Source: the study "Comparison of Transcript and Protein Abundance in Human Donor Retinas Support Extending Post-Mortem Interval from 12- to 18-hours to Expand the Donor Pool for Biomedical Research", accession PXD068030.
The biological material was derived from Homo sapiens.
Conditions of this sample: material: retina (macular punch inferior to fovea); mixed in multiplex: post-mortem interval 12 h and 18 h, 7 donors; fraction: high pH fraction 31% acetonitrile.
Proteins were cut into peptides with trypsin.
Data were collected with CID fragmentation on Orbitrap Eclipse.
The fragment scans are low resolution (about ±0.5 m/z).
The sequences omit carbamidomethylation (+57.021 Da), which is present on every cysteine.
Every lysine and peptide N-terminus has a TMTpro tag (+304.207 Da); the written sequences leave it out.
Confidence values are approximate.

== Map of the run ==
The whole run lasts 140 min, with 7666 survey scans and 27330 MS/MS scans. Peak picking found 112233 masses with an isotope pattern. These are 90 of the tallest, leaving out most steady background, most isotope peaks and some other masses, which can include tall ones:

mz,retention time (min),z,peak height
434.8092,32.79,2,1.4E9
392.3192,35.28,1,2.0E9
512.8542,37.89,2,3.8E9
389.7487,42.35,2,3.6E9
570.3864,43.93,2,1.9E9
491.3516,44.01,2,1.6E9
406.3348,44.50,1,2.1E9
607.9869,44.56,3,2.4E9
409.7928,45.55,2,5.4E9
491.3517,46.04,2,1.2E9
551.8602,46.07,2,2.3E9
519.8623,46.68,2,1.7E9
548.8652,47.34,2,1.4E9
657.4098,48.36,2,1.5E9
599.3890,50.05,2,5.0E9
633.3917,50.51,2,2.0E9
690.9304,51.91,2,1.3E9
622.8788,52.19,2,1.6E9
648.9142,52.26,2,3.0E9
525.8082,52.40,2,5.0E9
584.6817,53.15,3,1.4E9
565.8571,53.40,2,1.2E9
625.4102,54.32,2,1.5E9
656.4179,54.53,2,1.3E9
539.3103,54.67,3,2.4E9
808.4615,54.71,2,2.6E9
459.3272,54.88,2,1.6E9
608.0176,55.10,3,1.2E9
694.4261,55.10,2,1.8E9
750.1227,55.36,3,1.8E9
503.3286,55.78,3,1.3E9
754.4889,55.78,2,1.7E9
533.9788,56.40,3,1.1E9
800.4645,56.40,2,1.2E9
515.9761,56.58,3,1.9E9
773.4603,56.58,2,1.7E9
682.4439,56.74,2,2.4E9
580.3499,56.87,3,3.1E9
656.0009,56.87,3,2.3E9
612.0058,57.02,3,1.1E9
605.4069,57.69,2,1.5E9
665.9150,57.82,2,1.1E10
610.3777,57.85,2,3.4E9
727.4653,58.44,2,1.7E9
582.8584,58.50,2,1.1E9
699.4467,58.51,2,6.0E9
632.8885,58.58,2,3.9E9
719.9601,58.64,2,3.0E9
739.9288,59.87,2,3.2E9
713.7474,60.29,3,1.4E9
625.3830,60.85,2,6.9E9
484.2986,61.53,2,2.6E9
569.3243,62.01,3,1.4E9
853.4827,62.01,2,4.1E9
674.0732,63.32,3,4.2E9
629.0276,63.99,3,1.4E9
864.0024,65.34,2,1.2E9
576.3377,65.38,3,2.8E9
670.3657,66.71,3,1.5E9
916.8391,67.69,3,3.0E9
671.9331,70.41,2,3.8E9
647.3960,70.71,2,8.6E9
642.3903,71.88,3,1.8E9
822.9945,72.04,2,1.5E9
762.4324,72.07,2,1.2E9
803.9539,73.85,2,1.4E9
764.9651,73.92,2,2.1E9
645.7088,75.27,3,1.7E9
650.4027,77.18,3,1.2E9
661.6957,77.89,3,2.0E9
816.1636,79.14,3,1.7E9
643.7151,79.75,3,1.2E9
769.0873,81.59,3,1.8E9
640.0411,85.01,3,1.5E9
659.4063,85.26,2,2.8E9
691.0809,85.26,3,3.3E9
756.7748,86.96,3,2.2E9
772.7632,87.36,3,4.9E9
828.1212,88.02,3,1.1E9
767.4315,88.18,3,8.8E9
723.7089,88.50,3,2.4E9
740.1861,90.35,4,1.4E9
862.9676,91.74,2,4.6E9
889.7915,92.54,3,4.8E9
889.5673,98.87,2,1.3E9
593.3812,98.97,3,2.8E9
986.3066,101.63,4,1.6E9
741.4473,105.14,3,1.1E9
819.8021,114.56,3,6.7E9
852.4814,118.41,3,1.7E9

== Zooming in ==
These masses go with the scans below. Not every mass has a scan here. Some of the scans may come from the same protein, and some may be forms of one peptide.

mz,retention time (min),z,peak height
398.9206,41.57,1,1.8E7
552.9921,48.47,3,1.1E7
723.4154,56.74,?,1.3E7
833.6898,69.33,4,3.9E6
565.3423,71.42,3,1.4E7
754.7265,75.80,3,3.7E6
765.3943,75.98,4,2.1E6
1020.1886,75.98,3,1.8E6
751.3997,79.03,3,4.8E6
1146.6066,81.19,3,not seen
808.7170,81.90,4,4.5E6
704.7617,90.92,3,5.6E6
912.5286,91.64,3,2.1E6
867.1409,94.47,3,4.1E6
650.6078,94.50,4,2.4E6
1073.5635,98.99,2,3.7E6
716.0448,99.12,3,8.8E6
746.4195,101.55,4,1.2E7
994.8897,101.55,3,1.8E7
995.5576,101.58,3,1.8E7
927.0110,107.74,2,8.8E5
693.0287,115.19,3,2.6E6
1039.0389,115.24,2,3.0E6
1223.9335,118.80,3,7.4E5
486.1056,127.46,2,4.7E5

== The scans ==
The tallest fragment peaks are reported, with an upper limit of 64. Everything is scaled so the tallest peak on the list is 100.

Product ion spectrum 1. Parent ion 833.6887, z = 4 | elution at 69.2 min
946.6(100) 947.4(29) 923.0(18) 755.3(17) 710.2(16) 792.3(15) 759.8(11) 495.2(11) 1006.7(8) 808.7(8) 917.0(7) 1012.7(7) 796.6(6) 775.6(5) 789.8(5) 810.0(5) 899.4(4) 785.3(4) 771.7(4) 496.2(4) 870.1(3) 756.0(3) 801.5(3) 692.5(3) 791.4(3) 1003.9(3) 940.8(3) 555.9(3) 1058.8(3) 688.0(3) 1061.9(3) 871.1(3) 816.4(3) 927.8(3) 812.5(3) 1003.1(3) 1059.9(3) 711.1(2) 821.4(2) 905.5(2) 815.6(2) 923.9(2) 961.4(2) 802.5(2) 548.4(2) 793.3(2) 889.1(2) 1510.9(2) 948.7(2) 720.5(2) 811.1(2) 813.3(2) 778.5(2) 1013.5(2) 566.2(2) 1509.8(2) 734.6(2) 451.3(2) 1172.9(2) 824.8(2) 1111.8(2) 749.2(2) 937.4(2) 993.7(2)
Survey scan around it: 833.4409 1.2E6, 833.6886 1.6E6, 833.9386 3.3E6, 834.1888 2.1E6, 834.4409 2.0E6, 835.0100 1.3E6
Peptide call: unknown

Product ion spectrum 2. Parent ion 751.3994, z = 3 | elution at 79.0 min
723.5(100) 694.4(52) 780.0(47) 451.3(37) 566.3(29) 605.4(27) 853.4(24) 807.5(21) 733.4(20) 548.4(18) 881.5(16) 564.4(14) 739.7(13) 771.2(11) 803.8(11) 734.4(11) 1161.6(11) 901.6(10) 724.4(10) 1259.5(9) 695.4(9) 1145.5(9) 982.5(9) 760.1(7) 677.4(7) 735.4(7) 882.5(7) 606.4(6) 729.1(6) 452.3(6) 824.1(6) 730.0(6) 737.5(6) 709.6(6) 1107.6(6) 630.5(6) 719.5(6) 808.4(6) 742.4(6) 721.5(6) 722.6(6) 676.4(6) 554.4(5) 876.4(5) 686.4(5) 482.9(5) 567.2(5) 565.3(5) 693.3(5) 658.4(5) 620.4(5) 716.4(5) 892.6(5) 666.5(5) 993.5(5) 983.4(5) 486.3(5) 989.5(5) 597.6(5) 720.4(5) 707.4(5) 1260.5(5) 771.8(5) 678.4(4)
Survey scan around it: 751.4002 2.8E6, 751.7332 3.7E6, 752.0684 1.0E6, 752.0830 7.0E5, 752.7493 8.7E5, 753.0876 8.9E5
Peptide call: TNFDVTYNWIQDK
Probability: 0.99
Other candidates: none
Source protein: Endoplasmic reticulum resident protein 44 (ERP44, Q9BS26)
Ions assigned:
  451.3 y1+
  452.3 y1+ iso1
  548.4 y2-H2O+
  554.4 y6++
  564.4 b7-H2O++
  566.3 y2+
  567.2 y2+ iso1
  676.4 y3-H2O+
  686.4 y8++
  694.4 y3+
  695.4 y3+ iso1
  723.5 b9++
  780.0 b10++
  807.5 y4+
  808.4 y4+ iso1
  853.4 a5+
  881.5 b5+
  882.5 b5+ iso1
  901.6 b12++
  982.5 b6+
  983.4 b6+ iso1
  993.5 y5+
  1107.6 y6+
  1145.5 b7+
  1259.5 b8+
  1260.5 b8+ iso1

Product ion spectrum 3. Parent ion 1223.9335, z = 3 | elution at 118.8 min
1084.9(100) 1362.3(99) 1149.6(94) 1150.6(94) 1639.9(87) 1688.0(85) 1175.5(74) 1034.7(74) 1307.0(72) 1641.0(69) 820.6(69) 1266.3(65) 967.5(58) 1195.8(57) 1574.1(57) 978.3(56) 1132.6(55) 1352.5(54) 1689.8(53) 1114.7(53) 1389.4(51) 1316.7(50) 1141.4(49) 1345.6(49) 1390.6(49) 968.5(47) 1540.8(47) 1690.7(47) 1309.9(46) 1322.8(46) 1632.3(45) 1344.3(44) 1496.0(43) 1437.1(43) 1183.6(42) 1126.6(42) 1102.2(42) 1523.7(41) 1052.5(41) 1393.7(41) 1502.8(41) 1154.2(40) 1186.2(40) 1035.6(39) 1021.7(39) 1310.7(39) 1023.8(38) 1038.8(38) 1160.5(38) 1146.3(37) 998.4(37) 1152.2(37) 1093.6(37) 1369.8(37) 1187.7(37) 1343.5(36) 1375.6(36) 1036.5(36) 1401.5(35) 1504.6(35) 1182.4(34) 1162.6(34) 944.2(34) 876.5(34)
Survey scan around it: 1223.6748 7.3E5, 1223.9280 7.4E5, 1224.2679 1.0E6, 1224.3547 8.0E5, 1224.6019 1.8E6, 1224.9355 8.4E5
Peptide call: DLLSETADPFFVLNSDVICDFPFQAMVQF
Probability: 0.90
Other candidates: none
Source protein: Mannose-1-phosphate guanylyltransferase catalytic subunit beta (GMPPB, Q9Y5P6)
Ions assigned:
  967.5 y8+
  1034.7 b7+
  1035.6 b7+ iso1
  1084.9 b17++
  1114.7 y9+
  1141.4 b18++
  1149.6 b8+
  1352.5 b21++
  1393.7 b10+
  1502.8 y12+
  1540.8 b11+
  1574.1 b25++
  1639.9 b12+
  1641.0 b12+ iso1

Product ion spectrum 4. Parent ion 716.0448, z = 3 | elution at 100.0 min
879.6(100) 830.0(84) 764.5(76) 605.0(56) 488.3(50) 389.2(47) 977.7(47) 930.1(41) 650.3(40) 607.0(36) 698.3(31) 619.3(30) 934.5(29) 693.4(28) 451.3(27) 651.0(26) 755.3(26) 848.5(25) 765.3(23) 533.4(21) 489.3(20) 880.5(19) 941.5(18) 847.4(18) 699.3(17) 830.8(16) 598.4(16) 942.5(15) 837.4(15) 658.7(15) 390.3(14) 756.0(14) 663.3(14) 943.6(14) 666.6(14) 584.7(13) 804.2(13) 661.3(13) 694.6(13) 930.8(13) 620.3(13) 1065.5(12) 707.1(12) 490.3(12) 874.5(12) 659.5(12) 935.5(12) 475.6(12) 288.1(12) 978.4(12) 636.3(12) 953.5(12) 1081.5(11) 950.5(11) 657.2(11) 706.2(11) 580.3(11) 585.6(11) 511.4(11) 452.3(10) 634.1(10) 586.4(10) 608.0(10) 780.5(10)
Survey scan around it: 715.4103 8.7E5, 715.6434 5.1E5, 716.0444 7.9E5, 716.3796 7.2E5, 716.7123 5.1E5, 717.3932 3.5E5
Peptide call: SGMISGLDFSDIMVTIR
Probability: 0.99
Other candidates: none
Source protein: Electrogenic aspartate/glutamate antiporter SLC25A12, mitochondrial (SLC25A12, O75746)
Ions assigned:
  288.1 y2+
  389.2 y3+
  390.3 y3+ iso1
  488.3 y4+
  489.3 y4+ iso1
  533.4 b8++
  580.3 b3+
  607.0 b9++
  619.3 y5+
  620.3 y5+ iso1
  650.3 b10++
  693.4 b4+
  694.6 b4+ iso1
  764.5 b12++
  780.5 b5+
  830.0 b13++
  837.4 b6+
  847.4 y7+
  879.6 b14++
  930.1 b15++
  934.5 y8+
  935.5 y8+ iso1
  950.5 b7+
  977.7 b16-H2O++
  1065.5 b8+
  1081.5 y9+

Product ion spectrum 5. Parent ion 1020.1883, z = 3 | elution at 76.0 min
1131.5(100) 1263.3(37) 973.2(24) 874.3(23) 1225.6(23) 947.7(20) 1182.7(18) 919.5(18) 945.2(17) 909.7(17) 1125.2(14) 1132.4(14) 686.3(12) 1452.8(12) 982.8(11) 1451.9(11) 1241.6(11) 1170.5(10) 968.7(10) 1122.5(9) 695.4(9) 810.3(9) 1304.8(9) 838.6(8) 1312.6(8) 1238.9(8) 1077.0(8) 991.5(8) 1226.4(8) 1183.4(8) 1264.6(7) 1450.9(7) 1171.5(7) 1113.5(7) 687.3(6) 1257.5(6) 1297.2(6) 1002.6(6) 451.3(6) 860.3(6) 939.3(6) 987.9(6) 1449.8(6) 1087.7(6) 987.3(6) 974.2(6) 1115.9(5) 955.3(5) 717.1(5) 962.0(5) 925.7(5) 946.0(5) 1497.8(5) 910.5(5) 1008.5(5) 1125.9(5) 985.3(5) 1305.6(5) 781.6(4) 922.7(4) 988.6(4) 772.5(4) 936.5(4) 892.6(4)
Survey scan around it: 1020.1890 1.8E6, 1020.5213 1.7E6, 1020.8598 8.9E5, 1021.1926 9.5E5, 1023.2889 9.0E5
Peptide call: LLTEMVMSHSQGGAAAGSSEDLMK
Probability: 0.99
Other candidates: none
Source protein: ADP-ribosylation factor-binding protein GGA1 (GGA1, Q9UJY5)
Ions assigned:
  451.3 y1+
  695.4 y3+
  810.3 y4+ or b12++
  838.6 b13++
  874.3 b14++
  892.6 b5+
  909.7 b15++
  939.3 y5+
  945.2 b16++
  968.7 y17++
  991.5 b6+
  1113.5 y7+
  1122.5 b7+
  1125.2 b20++
  1170.5 y8+
  1171.5 y8+ iso1
  1182.7 b21++
  1238.9 b22++
  1241.6 y9+
  1264.6 y22++
  1304.8 b23++
  1312.6 y10+
  1497.8 y13+

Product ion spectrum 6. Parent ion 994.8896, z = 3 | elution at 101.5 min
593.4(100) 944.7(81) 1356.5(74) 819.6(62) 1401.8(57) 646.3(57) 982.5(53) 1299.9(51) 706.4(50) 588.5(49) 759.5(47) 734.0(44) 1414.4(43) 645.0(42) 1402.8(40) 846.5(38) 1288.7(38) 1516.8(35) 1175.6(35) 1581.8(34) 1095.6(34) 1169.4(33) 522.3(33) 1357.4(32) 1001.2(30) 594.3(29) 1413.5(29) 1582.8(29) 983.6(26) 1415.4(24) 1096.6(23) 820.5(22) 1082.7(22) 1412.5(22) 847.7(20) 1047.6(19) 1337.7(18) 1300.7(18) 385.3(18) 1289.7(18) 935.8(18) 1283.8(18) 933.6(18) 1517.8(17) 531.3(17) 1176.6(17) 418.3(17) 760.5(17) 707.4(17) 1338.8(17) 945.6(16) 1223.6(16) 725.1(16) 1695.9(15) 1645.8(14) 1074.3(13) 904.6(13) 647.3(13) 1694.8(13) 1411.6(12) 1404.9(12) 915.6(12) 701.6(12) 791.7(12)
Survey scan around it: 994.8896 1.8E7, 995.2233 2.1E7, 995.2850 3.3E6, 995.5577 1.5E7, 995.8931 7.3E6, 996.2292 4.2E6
Peptide call: LLDLSSNQLIDENQLYLIAHLPR
Probability: 0.99
Other candidates: none
Source protein: Tubulin-specific chaperone E (TBCE, Q15813)
Ions assigned:
  385.3 y3+
  418.3 b1+
  522.3 y4+
  531.3 b2+
  588.5 b8++
  593.4 y5+
  594.3 y5+ iso1
  645.0 b9++
  646.3 b3+ or y16+++
  701.6 b10++
  706.4 y6+
  707.4 y6+ iso1
  734.0 y12++
  759.5 b4+
  760.5 b4+ iso1
  791.7 y13++
  819.6 y7+
  820.5 y7+ iso1
  846.5 b5+
  847.7 b5+ iso1
  904.6 y15++
  915.6 b6-H2O+
  933.6 b6+
  944.7 b14++
  982.5 y8+
  983.6 y8+ iso1
  1001.2 b15++
  1047.6 b7+
  1082.7 b16++
  1095.6 y9+
  1096.6 y9+ iso1
  1169.4 y20++
  1175.6 b8+
  1176.6 b8+ iso1
  1223.6 y10+
  1288.7 b9+
  1289.7 b9+ iso1
  1299.9 b20++
  1337.7 y11+
  1338.8 y11+ iso1
  1356.5 b21++
  1401.8 b10+
  1402.8 b10+ iso1
  1404.9 b22++
  1516.8 b11+
  1517.8 b11+ iso1
  1581.8 y13+
  1582.8 y13+ iso1
  1645.8 b12+
  1694.8 y14+
  1695.9 y14+ iso1

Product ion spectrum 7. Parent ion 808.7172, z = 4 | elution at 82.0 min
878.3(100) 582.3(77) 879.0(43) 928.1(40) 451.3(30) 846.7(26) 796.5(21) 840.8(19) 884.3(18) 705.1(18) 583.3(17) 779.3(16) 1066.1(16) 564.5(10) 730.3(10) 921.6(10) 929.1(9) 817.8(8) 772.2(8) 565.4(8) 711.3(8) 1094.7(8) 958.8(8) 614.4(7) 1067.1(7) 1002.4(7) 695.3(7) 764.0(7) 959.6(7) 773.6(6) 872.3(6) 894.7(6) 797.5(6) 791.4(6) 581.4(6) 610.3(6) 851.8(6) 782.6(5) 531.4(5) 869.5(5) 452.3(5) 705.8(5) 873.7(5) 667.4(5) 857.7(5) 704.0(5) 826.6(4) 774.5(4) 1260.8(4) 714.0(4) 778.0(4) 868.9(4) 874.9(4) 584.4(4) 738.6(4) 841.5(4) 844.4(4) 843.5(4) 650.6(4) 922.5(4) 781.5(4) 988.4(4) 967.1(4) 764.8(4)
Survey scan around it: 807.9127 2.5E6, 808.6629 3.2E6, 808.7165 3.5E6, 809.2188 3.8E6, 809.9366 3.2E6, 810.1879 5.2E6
Peptide call: EQIVTIGNKPVETIGFDSIMK
Probability: 0.99
Other candidates: none
Source protein: Tubulin-specific chaperone E (TBCE, Q15813)
Ions assigned:
  451.3 y1+
  452.3 y1+ iso1
  564.5 y2-H2O+
  582.3 y2+
  583.3 y2+ iso1
  695.3 y3+
  772.2 y11++
  782.6 y4+
  796.5 b9++
  894.7 b11++
  1066.1 b14++

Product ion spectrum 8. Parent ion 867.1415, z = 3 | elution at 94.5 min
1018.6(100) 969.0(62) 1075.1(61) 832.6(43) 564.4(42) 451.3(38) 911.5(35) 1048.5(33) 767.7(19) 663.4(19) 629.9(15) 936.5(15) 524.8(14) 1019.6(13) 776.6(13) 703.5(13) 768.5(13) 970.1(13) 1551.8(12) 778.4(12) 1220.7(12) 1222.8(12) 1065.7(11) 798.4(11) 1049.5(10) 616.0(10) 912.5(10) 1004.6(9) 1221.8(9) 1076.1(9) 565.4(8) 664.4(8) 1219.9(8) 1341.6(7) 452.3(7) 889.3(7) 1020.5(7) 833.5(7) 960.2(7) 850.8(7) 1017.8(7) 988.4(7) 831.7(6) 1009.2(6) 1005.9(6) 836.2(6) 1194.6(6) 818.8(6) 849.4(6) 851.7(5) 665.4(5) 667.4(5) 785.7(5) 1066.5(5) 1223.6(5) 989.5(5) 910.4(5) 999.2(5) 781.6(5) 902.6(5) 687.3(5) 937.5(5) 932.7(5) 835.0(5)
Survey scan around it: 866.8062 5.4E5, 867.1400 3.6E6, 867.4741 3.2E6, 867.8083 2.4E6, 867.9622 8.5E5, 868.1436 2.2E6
Peptide call: FSQMLHPIFEEASDVIK
Probability: 0.99
Other candidates: none
Source protein: Endoplasmic reticulum resident protein 44 (ERP44, Q9BS26)
Ions assigned:
  451.3 y1+
  452.3 b1+
  524.8 b6++
  564.4 y2+
  565.4 y2+ iso1
  629.9 b8++
  663.4 y3+
  664.4 y3+ iso1
  667.4 b3+
  703.5 b9++
  776.6 y11++
  778.4 y4+
  798.4 b4+
  832.6 b11++
  902.6 b13-H2O++
  911.5 b13++ or b5+
  936.5 y6+
  937.5 y6+ iso1
  969.0 b14++
  1018.6 b15++
  1048.5 b6+
  1049.5 b6+ iso1
  1065.7 y7+
  1066.5 y7+ iso1
  1194.6 y8+
  1341.6 y9+
  1551.8 y11+

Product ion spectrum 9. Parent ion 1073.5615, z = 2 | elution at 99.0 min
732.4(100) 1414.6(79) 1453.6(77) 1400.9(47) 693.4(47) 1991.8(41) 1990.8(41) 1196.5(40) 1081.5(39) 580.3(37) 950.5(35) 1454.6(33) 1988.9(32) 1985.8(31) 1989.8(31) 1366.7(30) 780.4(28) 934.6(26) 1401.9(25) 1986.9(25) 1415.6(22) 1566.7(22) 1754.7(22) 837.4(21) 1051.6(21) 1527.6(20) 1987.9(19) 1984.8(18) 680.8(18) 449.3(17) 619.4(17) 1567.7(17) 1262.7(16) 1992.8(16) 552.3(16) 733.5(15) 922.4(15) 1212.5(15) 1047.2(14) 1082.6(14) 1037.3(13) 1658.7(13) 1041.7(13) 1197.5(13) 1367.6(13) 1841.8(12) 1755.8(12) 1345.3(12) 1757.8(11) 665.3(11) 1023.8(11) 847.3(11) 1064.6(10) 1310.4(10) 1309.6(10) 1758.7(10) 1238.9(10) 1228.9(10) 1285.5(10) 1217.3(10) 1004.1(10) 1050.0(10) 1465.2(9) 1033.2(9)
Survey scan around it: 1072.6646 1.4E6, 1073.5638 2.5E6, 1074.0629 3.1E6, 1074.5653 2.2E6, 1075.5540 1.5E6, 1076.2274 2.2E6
The same neutral mass as scan 4, at another charge. Recurring here: that scan's b4+, b5+, b6+, b7+, y5+, y7+, y8+ and y9+.
Peptide call: SGMISGLDFSDIMVTIR
Probability: 0.99
Other candidates: none
Source protein: Electrogenic aspartate/glutamate antiporter SLC25A12, mitochondrial (SLC25A12, O75746)
Ions assigned:
  449.3 b2+
  552.3 a3+
  580.3 b3+
  619.4 y5+
  665.3 a4+
  693.4 b4+
  732.4 y6+
  733.5 y6+ iso1
  780.4 b5+
  837.4 b6+
  847.3 y7+
  934.6 y8+
  950.5 b7+
  1064.6 p-H2O++
  1081.5 y9+
  1082.6 y9+ iso1
  1196.5 y10+
  1197.5 y10+ iso1
  1212.5 b9+
  1309.6 y11+
  1310.4 y11+ iso1
  1366.7 y12+
  1367.6 y12+ iso1
  1414.6 b11+
  1415.6 b11+ iso1
  1453.6 y13+
  1454.6 y13+ iso1
  1527.6 b12+
  1566.7 y14+
  1567.7 y14+ iso1
  1658.7 b13+
  1754.7 y16+
  1755.8 y16+ iso1
  1757.8 b14+
  1758.7 b14+ iso1

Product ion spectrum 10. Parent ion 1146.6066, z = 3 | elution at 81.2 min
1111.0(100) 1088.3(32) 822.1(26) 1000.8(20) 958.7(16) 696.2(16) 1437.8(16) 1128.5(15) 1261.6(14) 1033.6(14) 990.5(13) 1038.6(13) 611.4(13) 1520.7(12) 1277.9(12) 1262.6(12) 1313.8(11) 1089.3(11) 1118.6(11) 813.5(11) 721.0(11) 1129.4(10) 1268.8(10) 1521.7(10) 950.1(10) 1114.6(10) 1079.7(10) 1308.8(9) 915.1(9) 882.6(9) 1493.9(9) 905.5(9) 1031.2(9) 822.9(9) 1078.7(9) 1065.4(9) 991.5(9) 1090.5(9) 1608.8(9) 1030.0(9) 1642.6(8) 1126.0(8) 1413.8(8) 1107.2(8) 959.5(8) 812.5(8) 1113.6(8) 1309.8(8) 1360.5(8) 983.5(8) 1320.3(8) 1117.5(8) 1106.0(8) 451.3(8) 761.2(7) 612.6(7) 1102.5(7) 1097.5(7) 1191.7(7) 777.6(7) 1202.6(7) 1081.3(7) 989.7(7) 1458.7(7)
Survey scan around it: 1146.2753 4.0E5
Peptide call: LQGHQDQIFSLAWSPDGQQLATVCK isolated at M+2
Probability: 0.85
Other candidates: none
Source protein: Isoform 3 of Coronin-7 (CORO7, P57737-3) (or a close relative)
Ions assigned:
  451.3 y1+
  611.4 y2+
  761.2 y11++
  822.1 b12++
  882.6 y5+
  915.1 b13++
  958.7 b14++
  983.5 b6+
  989.7 y15++
  1268.8 b20-H2O++
  1277.9 b20++
  1308.8 y9+
  1309.8 y9+ iso1
  1458.7 b10+
  1520.7 y11+
  1521.7 y11+ iso1

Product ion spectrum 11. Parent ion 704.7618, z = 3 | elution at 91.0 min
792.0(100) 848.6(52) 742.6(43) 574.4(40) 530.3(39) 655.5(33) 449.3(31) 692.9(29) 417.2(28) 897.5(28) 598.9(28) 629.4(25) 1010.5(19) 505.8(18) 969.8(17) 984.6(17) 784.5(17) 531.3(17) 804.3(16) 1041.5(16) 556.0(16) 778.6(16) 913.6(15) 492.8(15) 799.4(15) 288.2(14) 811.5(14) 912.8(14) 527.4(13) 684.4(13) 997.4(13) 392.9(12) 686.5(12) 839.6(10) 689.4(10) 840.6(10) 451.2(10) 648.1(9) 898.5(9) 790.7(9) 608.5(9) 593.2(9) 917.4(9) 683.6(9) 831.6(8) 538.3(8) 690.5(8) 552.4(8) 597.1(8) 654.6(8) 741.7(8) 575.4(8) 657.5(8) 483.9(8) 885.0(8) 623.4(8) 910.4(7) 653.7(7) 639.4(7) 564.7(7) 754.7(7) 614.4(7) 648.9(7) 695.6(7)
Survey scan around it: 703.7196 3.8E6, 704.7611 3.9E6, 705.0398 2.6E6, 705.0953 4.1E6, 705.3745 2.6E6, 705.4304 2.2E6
Peptide call: VAVPLLSSGGQVAVLELR
Probability: 0.99
Other candidates: none
Source protein: Isoform 3 of Coronin-7 (CORO7, P57737-3) (or a close relative)
Ions assigned:
  288.2 y2+
  417.2 y3+
  449.3 b6++
  492.8 y9++ or b7++
  530.3 y4+
  531.3 y4+ iso1
  556.0 b9-H2O++ or y11-H2O++
  574.4 b3+
  575.4 b3+ iso1
  608.5 y12++
  629.4 y5+
  657.5 b11++
  742.6 b13++
  784.5 b5+
  792.0 b14++
  799.4 y7+
  839.6 b15-H2O++
  848.6 b15++
  897.5 b6+
  898.5 b6+ iso1
  910.4 y8-NH3+
  969.8 b17++
  984.6 y9+ or b7+
  1041.5 y10+

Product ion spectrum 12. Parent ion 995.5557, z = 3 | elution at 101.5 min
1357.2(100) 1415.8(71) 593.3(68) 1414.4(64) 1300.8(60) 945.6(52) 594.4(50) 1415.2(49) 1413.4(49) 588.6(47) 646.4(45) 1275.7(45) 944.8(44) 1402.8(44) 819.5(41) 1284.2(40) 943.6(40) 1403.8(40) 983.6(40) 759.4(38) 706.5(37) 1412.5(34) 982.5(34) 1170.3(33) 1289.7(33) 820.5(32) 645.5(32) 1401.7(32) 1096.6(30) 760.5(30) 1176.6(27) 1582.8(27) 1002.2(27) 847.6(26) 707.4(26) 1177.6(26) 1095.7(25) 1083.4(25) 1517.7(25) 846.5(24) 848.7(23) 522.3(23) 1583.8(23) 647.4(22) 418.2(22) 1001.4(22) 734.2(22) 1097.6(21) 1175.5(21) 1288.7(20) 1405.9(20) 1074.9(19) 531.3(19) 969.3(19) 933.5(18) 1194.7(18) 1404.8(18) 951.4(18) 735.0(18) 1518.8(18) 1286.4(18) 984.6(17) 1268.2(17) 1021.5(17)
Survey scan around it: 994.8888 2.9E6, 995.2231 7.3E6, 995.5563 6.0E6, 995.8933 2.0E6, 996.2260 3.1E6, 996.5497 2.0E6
Peptide call: LLDLSSNQ[+0.9840]LIDENQLYLIAHLPR isolated at M+1
Probability: 0.25
Other candidates: LLDLSSN[+0.9840]QLIDENQLYLIAHLPR isolated at M+1 [0.25]; LLDLSSNQLIDEN[+0.9840]QLYLIAHLPR isolated at M+1 [0.20]; LLDLSSNQLIDENQ[+0.9840]LYLIAHLPR isolated at M+1 [0.15]
Source protein: Tubulin-specific chaperone E (TBCE, Q15813)
Ions assigned, taking the likeliest candidate:
  418.2 b1+
  522.3 y4+
  531.3 b2+
  593.3 y5+
  646.4 b3+
  647.4 b3+ iso1
  706.5 y6+
  734.2 y12++
  759.4 b4+ or b11++
  819.5 y7+
  846.5 b5+
  933.5 b6+
  944.8 b14++
  969.3 y16++
  982.5 y8+
  1001.4 b15++
  1083.4 b16++
  1095.7 y9+
  1176.6 b8+
  1289.7 b9+
  1402.8 b10+
  1403.8 b10+ iso1
  1517.7 b11+
  1518.8 b11+ iso1

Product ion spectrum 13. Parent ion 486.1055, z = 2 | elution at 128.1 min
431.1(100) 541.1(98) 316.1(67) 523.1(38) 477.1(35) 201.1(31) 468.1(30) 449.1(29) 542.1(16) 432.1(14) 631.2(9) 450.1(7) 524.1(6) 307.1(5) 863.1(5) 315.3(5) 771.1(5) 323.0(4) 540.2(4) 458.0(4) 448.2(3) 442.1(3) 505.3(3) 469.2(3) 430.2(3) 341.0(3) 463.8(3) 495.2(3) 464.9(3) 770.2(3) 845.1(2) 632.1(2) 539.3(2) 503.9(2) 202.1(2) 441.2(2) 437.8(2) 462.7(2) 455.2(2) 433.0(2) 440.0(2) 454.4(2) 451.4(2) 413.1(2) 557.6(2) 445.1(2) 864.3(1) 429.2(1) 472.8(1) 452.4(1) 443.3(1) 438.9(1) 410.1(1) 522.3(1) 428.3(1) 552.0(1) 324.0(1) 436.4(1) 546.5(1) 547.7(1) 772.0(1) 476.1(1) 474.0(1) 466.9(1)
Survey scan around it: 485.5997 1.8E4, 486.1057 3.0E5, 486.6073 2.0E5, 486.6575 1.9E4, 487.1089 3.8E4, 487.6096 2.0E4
Peptide call: no peptide assigned

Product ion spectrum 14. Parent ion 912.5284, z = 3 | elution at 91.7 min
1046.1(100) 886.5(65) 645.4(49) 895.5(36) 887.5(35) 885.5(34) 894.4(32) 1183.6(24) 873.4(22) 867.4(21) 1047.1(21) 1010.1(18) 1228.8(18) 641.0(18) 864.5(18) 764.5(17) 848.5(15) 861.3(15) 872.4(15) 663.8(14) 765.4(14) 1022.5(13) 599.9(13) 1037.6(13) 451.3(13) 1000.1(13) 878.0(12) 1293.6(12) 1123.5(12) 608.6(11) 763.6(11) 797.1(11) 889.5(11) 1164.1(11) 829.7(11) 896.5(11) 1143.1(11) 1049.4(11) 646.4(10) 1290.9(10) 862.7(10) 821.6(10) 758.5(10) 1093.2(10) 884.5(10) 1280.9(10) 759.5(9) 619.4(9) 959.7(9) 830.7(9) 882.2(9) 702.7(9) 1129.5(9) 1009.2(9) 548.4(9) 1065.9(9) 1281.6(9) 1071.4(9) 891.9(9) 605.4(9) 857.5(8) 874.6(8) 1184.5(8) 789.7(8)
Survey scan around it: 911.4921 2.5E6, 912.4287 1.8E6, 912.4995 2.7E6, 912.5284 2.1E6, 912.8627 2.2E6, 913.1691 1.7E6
Peptide call: LLEVNQQSLLGLTHGEAVQLLR
Probability: 0.60
Other candidates: none
Source protein: Protein scribble homolog (SCRIB, Q14160), if the peptide is right
Ions assigned:
  857.5 b13++
  873.4 b5+
  874.6 b5+ iso1
  885.5 y8+
  1022.5 y9+
  1123.5 y10+
  1129.5 b7+
  1293.6 y12+

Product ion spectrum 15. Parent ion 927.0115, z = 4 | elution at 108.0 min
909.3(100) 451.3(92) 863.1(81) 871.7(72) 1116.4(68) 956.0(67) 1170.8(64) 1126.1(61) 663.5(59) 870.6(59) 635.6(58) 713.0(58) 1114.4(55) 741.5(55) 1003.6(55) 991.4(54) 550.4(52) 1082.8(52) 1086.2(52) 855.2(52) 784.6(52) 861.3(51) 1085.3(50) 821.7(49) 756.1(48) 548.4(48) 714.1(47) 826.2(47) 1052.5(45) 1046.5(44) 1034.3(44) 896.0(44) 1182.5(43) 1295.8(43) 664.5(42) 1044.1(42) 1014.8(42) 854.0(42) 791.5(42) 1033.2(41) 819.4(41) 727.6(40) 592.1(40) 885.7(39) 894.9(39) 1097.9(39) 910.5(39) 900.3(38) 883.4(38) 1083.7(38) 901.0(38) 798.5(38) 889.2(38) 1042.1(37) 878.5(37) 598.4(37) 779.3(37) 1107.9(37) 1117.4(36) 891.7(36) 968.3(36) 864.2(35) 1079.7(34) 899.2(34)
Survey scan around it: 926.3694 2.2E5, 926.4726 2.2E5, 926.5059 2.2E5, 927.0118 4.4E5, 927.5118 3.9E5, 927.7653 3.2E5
Peptide call: DGSVPLPAEVLAGGCAGGSQVIFTNPLEIVK isolated at M+1
Probability: 0.90
Other candidates: none
Source protein: Electrogenic aspartate/glutamate antiporter SLC25A12, mitochondrial (SLC25A12, O75746)
Ions assigned:
  451.3 y1+
  550.4 y2+
  663.5 y3+
  900.3 b16++
  1097.9 y18++
  1114.4 b21++
  1126.1 y19++
  1170.8 b22++ or b9+

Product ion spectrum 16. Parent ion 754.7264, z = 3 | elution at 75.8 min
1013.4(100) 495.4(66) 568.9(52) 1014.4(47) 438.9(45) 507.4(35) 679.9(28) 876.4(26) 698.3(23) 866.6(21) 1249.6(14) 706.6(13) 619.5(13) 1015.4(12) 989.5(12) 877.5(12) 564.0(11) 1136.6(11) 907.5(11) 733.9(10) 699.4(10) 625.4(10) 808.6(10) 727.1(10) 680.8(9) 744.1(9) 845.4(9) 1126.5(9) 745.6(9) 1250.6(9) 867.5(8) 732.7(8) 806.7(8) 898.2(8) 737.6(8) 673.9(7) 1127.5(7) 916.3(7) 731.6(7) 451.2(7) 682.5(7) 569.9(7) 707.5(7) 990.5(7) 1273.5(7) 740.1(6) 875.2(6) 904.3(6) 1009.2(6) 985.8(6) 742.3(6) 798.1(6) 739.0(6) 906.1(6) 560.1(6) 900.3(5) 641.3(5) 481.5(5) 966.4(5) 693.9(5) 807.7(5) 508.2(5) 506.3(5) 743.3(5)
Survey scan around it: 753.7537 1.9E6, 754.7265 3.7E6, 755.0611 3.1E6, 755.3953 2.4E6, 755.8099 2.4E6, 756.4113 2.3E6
Peptide call: SNLQEIFLPAFPCHER
Probability: 0.99
Other candidates: none
Source protein: Palmitoyltransferase ZDHHC4 (ZDHHC4, Q9NPG8)
Ions assigned:
  438.9 b5++
  495.4 b6++
  506.3 b2+
  507.4 y8++
  564.0 y9++
  568.9 b7++
  619.5 b3+
  625.4 b8++
  673.9 b9++
  693.9 y11++
  698.3 y5+
  699.4 y5+ iso1
  845.4 y6+
  876.4 b5+
  877.5 b5+ iso1
  916.3 y7+
  989.5 b6+
  990.5 b6+ iso1
  1013.4 y8+
  1014.4 y8+ iso1
  1126.5 y9+
  1127.5 y9+ iso1
  1136.6 b7+
  1249.6 b8+
  1250.6 b8+ iso1
  1273.5 y10+

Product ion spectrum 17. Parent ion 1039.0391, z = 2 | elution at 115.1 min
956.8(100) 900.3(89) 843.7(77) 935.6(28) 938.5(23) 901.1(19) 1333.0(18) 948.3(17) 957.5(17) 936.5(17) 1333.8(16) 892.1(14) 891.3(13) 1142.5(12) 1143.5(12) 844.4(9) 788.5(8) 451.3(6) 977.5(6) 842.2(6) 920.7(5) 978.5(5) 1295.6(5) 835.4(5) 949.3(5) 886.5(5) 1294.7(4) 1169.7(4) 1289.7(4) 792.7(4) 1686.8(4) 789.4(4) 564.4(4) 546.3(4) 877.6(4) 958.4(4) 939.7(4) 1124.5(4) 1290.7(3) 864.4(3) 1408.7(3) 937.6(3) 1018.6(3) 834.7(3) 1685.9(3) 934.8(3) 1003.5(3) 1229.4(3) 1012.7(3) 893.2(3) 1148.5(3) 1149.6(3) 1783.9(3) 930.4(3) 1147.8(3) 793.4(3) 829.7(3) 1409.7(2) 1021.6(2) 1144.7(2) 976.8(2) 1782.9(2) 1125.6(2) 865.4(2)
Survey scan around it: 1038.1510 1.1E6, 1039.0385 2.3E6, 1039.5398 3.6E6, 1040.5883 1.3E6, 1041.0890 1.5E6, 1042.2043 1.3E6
Peptide call: QLNQFPDFNNYLIF
Probability: 0.90
Other candidates: none
Source protein: Transportin-2 (TNPO2, O14787)
Ions assigned:
  546.3 b2+
  788.5 b4+
  789.4 b4+ iso1
  930.4 y7+
  935.6 b5+
  936.5 b5+ iso1
  1124.5 y9-H2O+
  1142.5 y9+
  1147.8 b7+
  1289.7 y10+
  1290.7 y10+ iso1
  1294.7 b8+
  1408.7 b9+
  1409.7 b9+ iso1
  1685.9 b11+

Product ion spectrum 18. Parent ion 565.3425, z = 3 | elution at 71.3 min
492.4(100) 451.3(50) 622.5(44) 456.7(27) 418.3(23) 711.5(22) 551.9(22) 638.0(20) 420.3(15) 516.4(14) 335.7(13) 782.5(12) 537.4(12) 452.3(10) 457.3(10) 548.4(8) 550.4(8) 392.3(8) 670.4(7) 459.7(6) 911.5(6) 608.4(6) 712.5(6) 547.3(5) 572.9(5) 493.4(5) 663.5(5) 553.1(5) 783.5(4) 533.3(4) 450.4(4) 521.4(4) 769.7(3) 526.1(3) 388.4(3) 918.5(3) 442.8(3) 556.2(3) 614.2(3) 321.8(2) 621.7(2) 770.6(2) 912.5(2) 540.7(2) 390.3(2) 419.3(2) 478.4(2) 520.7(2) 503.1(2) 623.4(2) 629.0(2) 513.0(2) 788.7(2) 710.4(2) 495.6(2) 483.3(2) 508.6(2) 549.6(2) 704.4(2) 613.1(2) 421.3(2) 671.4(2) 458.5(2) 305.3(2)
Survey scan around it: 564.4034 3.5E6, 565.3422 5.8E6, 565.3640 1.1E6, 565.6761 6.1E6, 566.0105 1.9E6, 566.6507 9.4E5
Peptide call: DLHLEAFLK
Probability: 0.99
Other candidates: none
Source protein: Rho guanine nucleotide exchange factor 37 (ARHGEF37, A1IGU5)
Ions assigned:
  335.7 b3++
  420.3 b1+
  421.3 b1+ iso1
  451.3 y1+
  452.3 y1+ iso1
  456.7 b5++ or y5++
  492.4 b6++
  533.3 b2+
  622.5 b8++
  638.0 y8++
  670.4 b3+
  671.4 b3+ iso1
  711.5 y3+
  712.5 y3+ iso1
  782.5 y4+
  911.5 y5+

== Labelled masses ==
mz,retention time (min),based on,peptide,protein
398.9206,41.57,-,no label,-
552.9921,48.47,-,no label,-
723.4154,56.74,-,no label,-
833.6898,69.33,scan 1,no label,-
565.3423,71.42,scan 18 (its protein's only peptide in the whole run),DLHLEAFLK,ARHGEF37 (rests on one peptide)
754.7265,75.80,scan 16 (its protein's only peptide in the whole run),SNLQEIFLPAFPCHER,ZDHHC4 (rests on one peptide)
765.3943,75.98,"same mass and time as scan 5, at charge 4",LLTEMVMSHSQGGAAAGSSEDLMK,GGA1
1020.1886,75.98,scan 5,LLTEMVMSHSQGGAAAGSSEDLMK,GGA1
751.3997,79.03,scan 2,TNFDVTYNWIQDK,ERP44
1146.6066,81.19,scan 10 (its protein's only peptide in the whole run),LQGHQDQIFSLAWSPDGQQLATVCK isolated at M+2,CORO7 (or a close relative) (rests on one peptide)
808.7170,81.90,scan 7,EQIVTIGNKPVETIGFDSIMK,TBCE
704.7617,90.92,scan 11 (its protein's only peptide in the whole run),VAVPLLSSGGQVAVLELR,CORO7 (or a close relative) (rests on one peptide)
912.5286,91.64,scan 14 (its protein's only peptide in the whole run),LLEVNQQSLLGLTHGEAVQLLR (uncertain),"SCRIB, if the peptide is right (rests on one peptide)"
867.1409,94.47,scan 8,FSQMLHPIFEEASDVIK,ERP44
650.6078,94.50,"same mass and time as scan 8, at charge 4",FSQMLHPIFEEASDVIK,ERP44
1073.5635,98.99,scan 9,SGMISGLDFSDIMVTIR,SLC25A12
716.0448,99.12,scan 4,SGMISGLDFSDIMVTIR,SLC25A12
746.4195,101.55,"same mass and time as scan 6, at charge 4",LLDLSSNQLIDENQLYLIAHLPR,TBCE
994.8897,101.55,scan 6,LLDLSSNQLIDENQLYLIAHLPR,TBCE
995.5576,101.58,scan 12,LLDLSSNQ[+0.9840]LIDENQLYLIAHLPR isolated at M+1 (uncertain),TBCE
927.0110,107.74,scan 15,DGSVPLPAEVLAGGCAGGSQVIFTNPLEIVK isolated at M+1,SLC25A12
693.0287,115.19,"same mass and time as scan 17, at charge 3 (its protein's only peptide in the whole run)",QLNQFPDFNNYLIF,TNPO2 (rests on one peptide)
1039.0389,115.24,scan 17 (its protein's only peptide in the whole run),QLNQFPDFNNYLIF,TNPO2 (rests on one peptide)
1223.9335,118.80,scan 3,DLLSETADPFFVLNSDVICDFPFQAMVQF,GMPPB
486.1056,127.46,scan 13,no label,-

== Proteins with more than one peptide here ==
- Scans 2 and 8: 2 peptides of Endoplasmic reticulum resident protein 44 (ERP44, Q9BS26). These scans cover residues 60-76 and 228-240 of its 406 residues.
- Scans 4, 9 and 15: 2 peptides of Electrogenic aspartate/glutamate antiporter SLC25A12, mitochondrial (SLC25A12, O75746). These scans cover residues 174-190 and 421-451 of its 678 residues.
- Scans 6, 7 and 12: 2 peptides of Tubulin-specific chaperone E (TBCE, Q15813). These scans cover residues 101-121 and 256-278 of its 527 residues.
- Scans 10 and 11: 2 peptides of Isoform 3 of Coronin-7 (CORO7, P57737-3). These scans cover residues 511-528 and 633-657 of its 1048 residues. Each could also come from a close relative.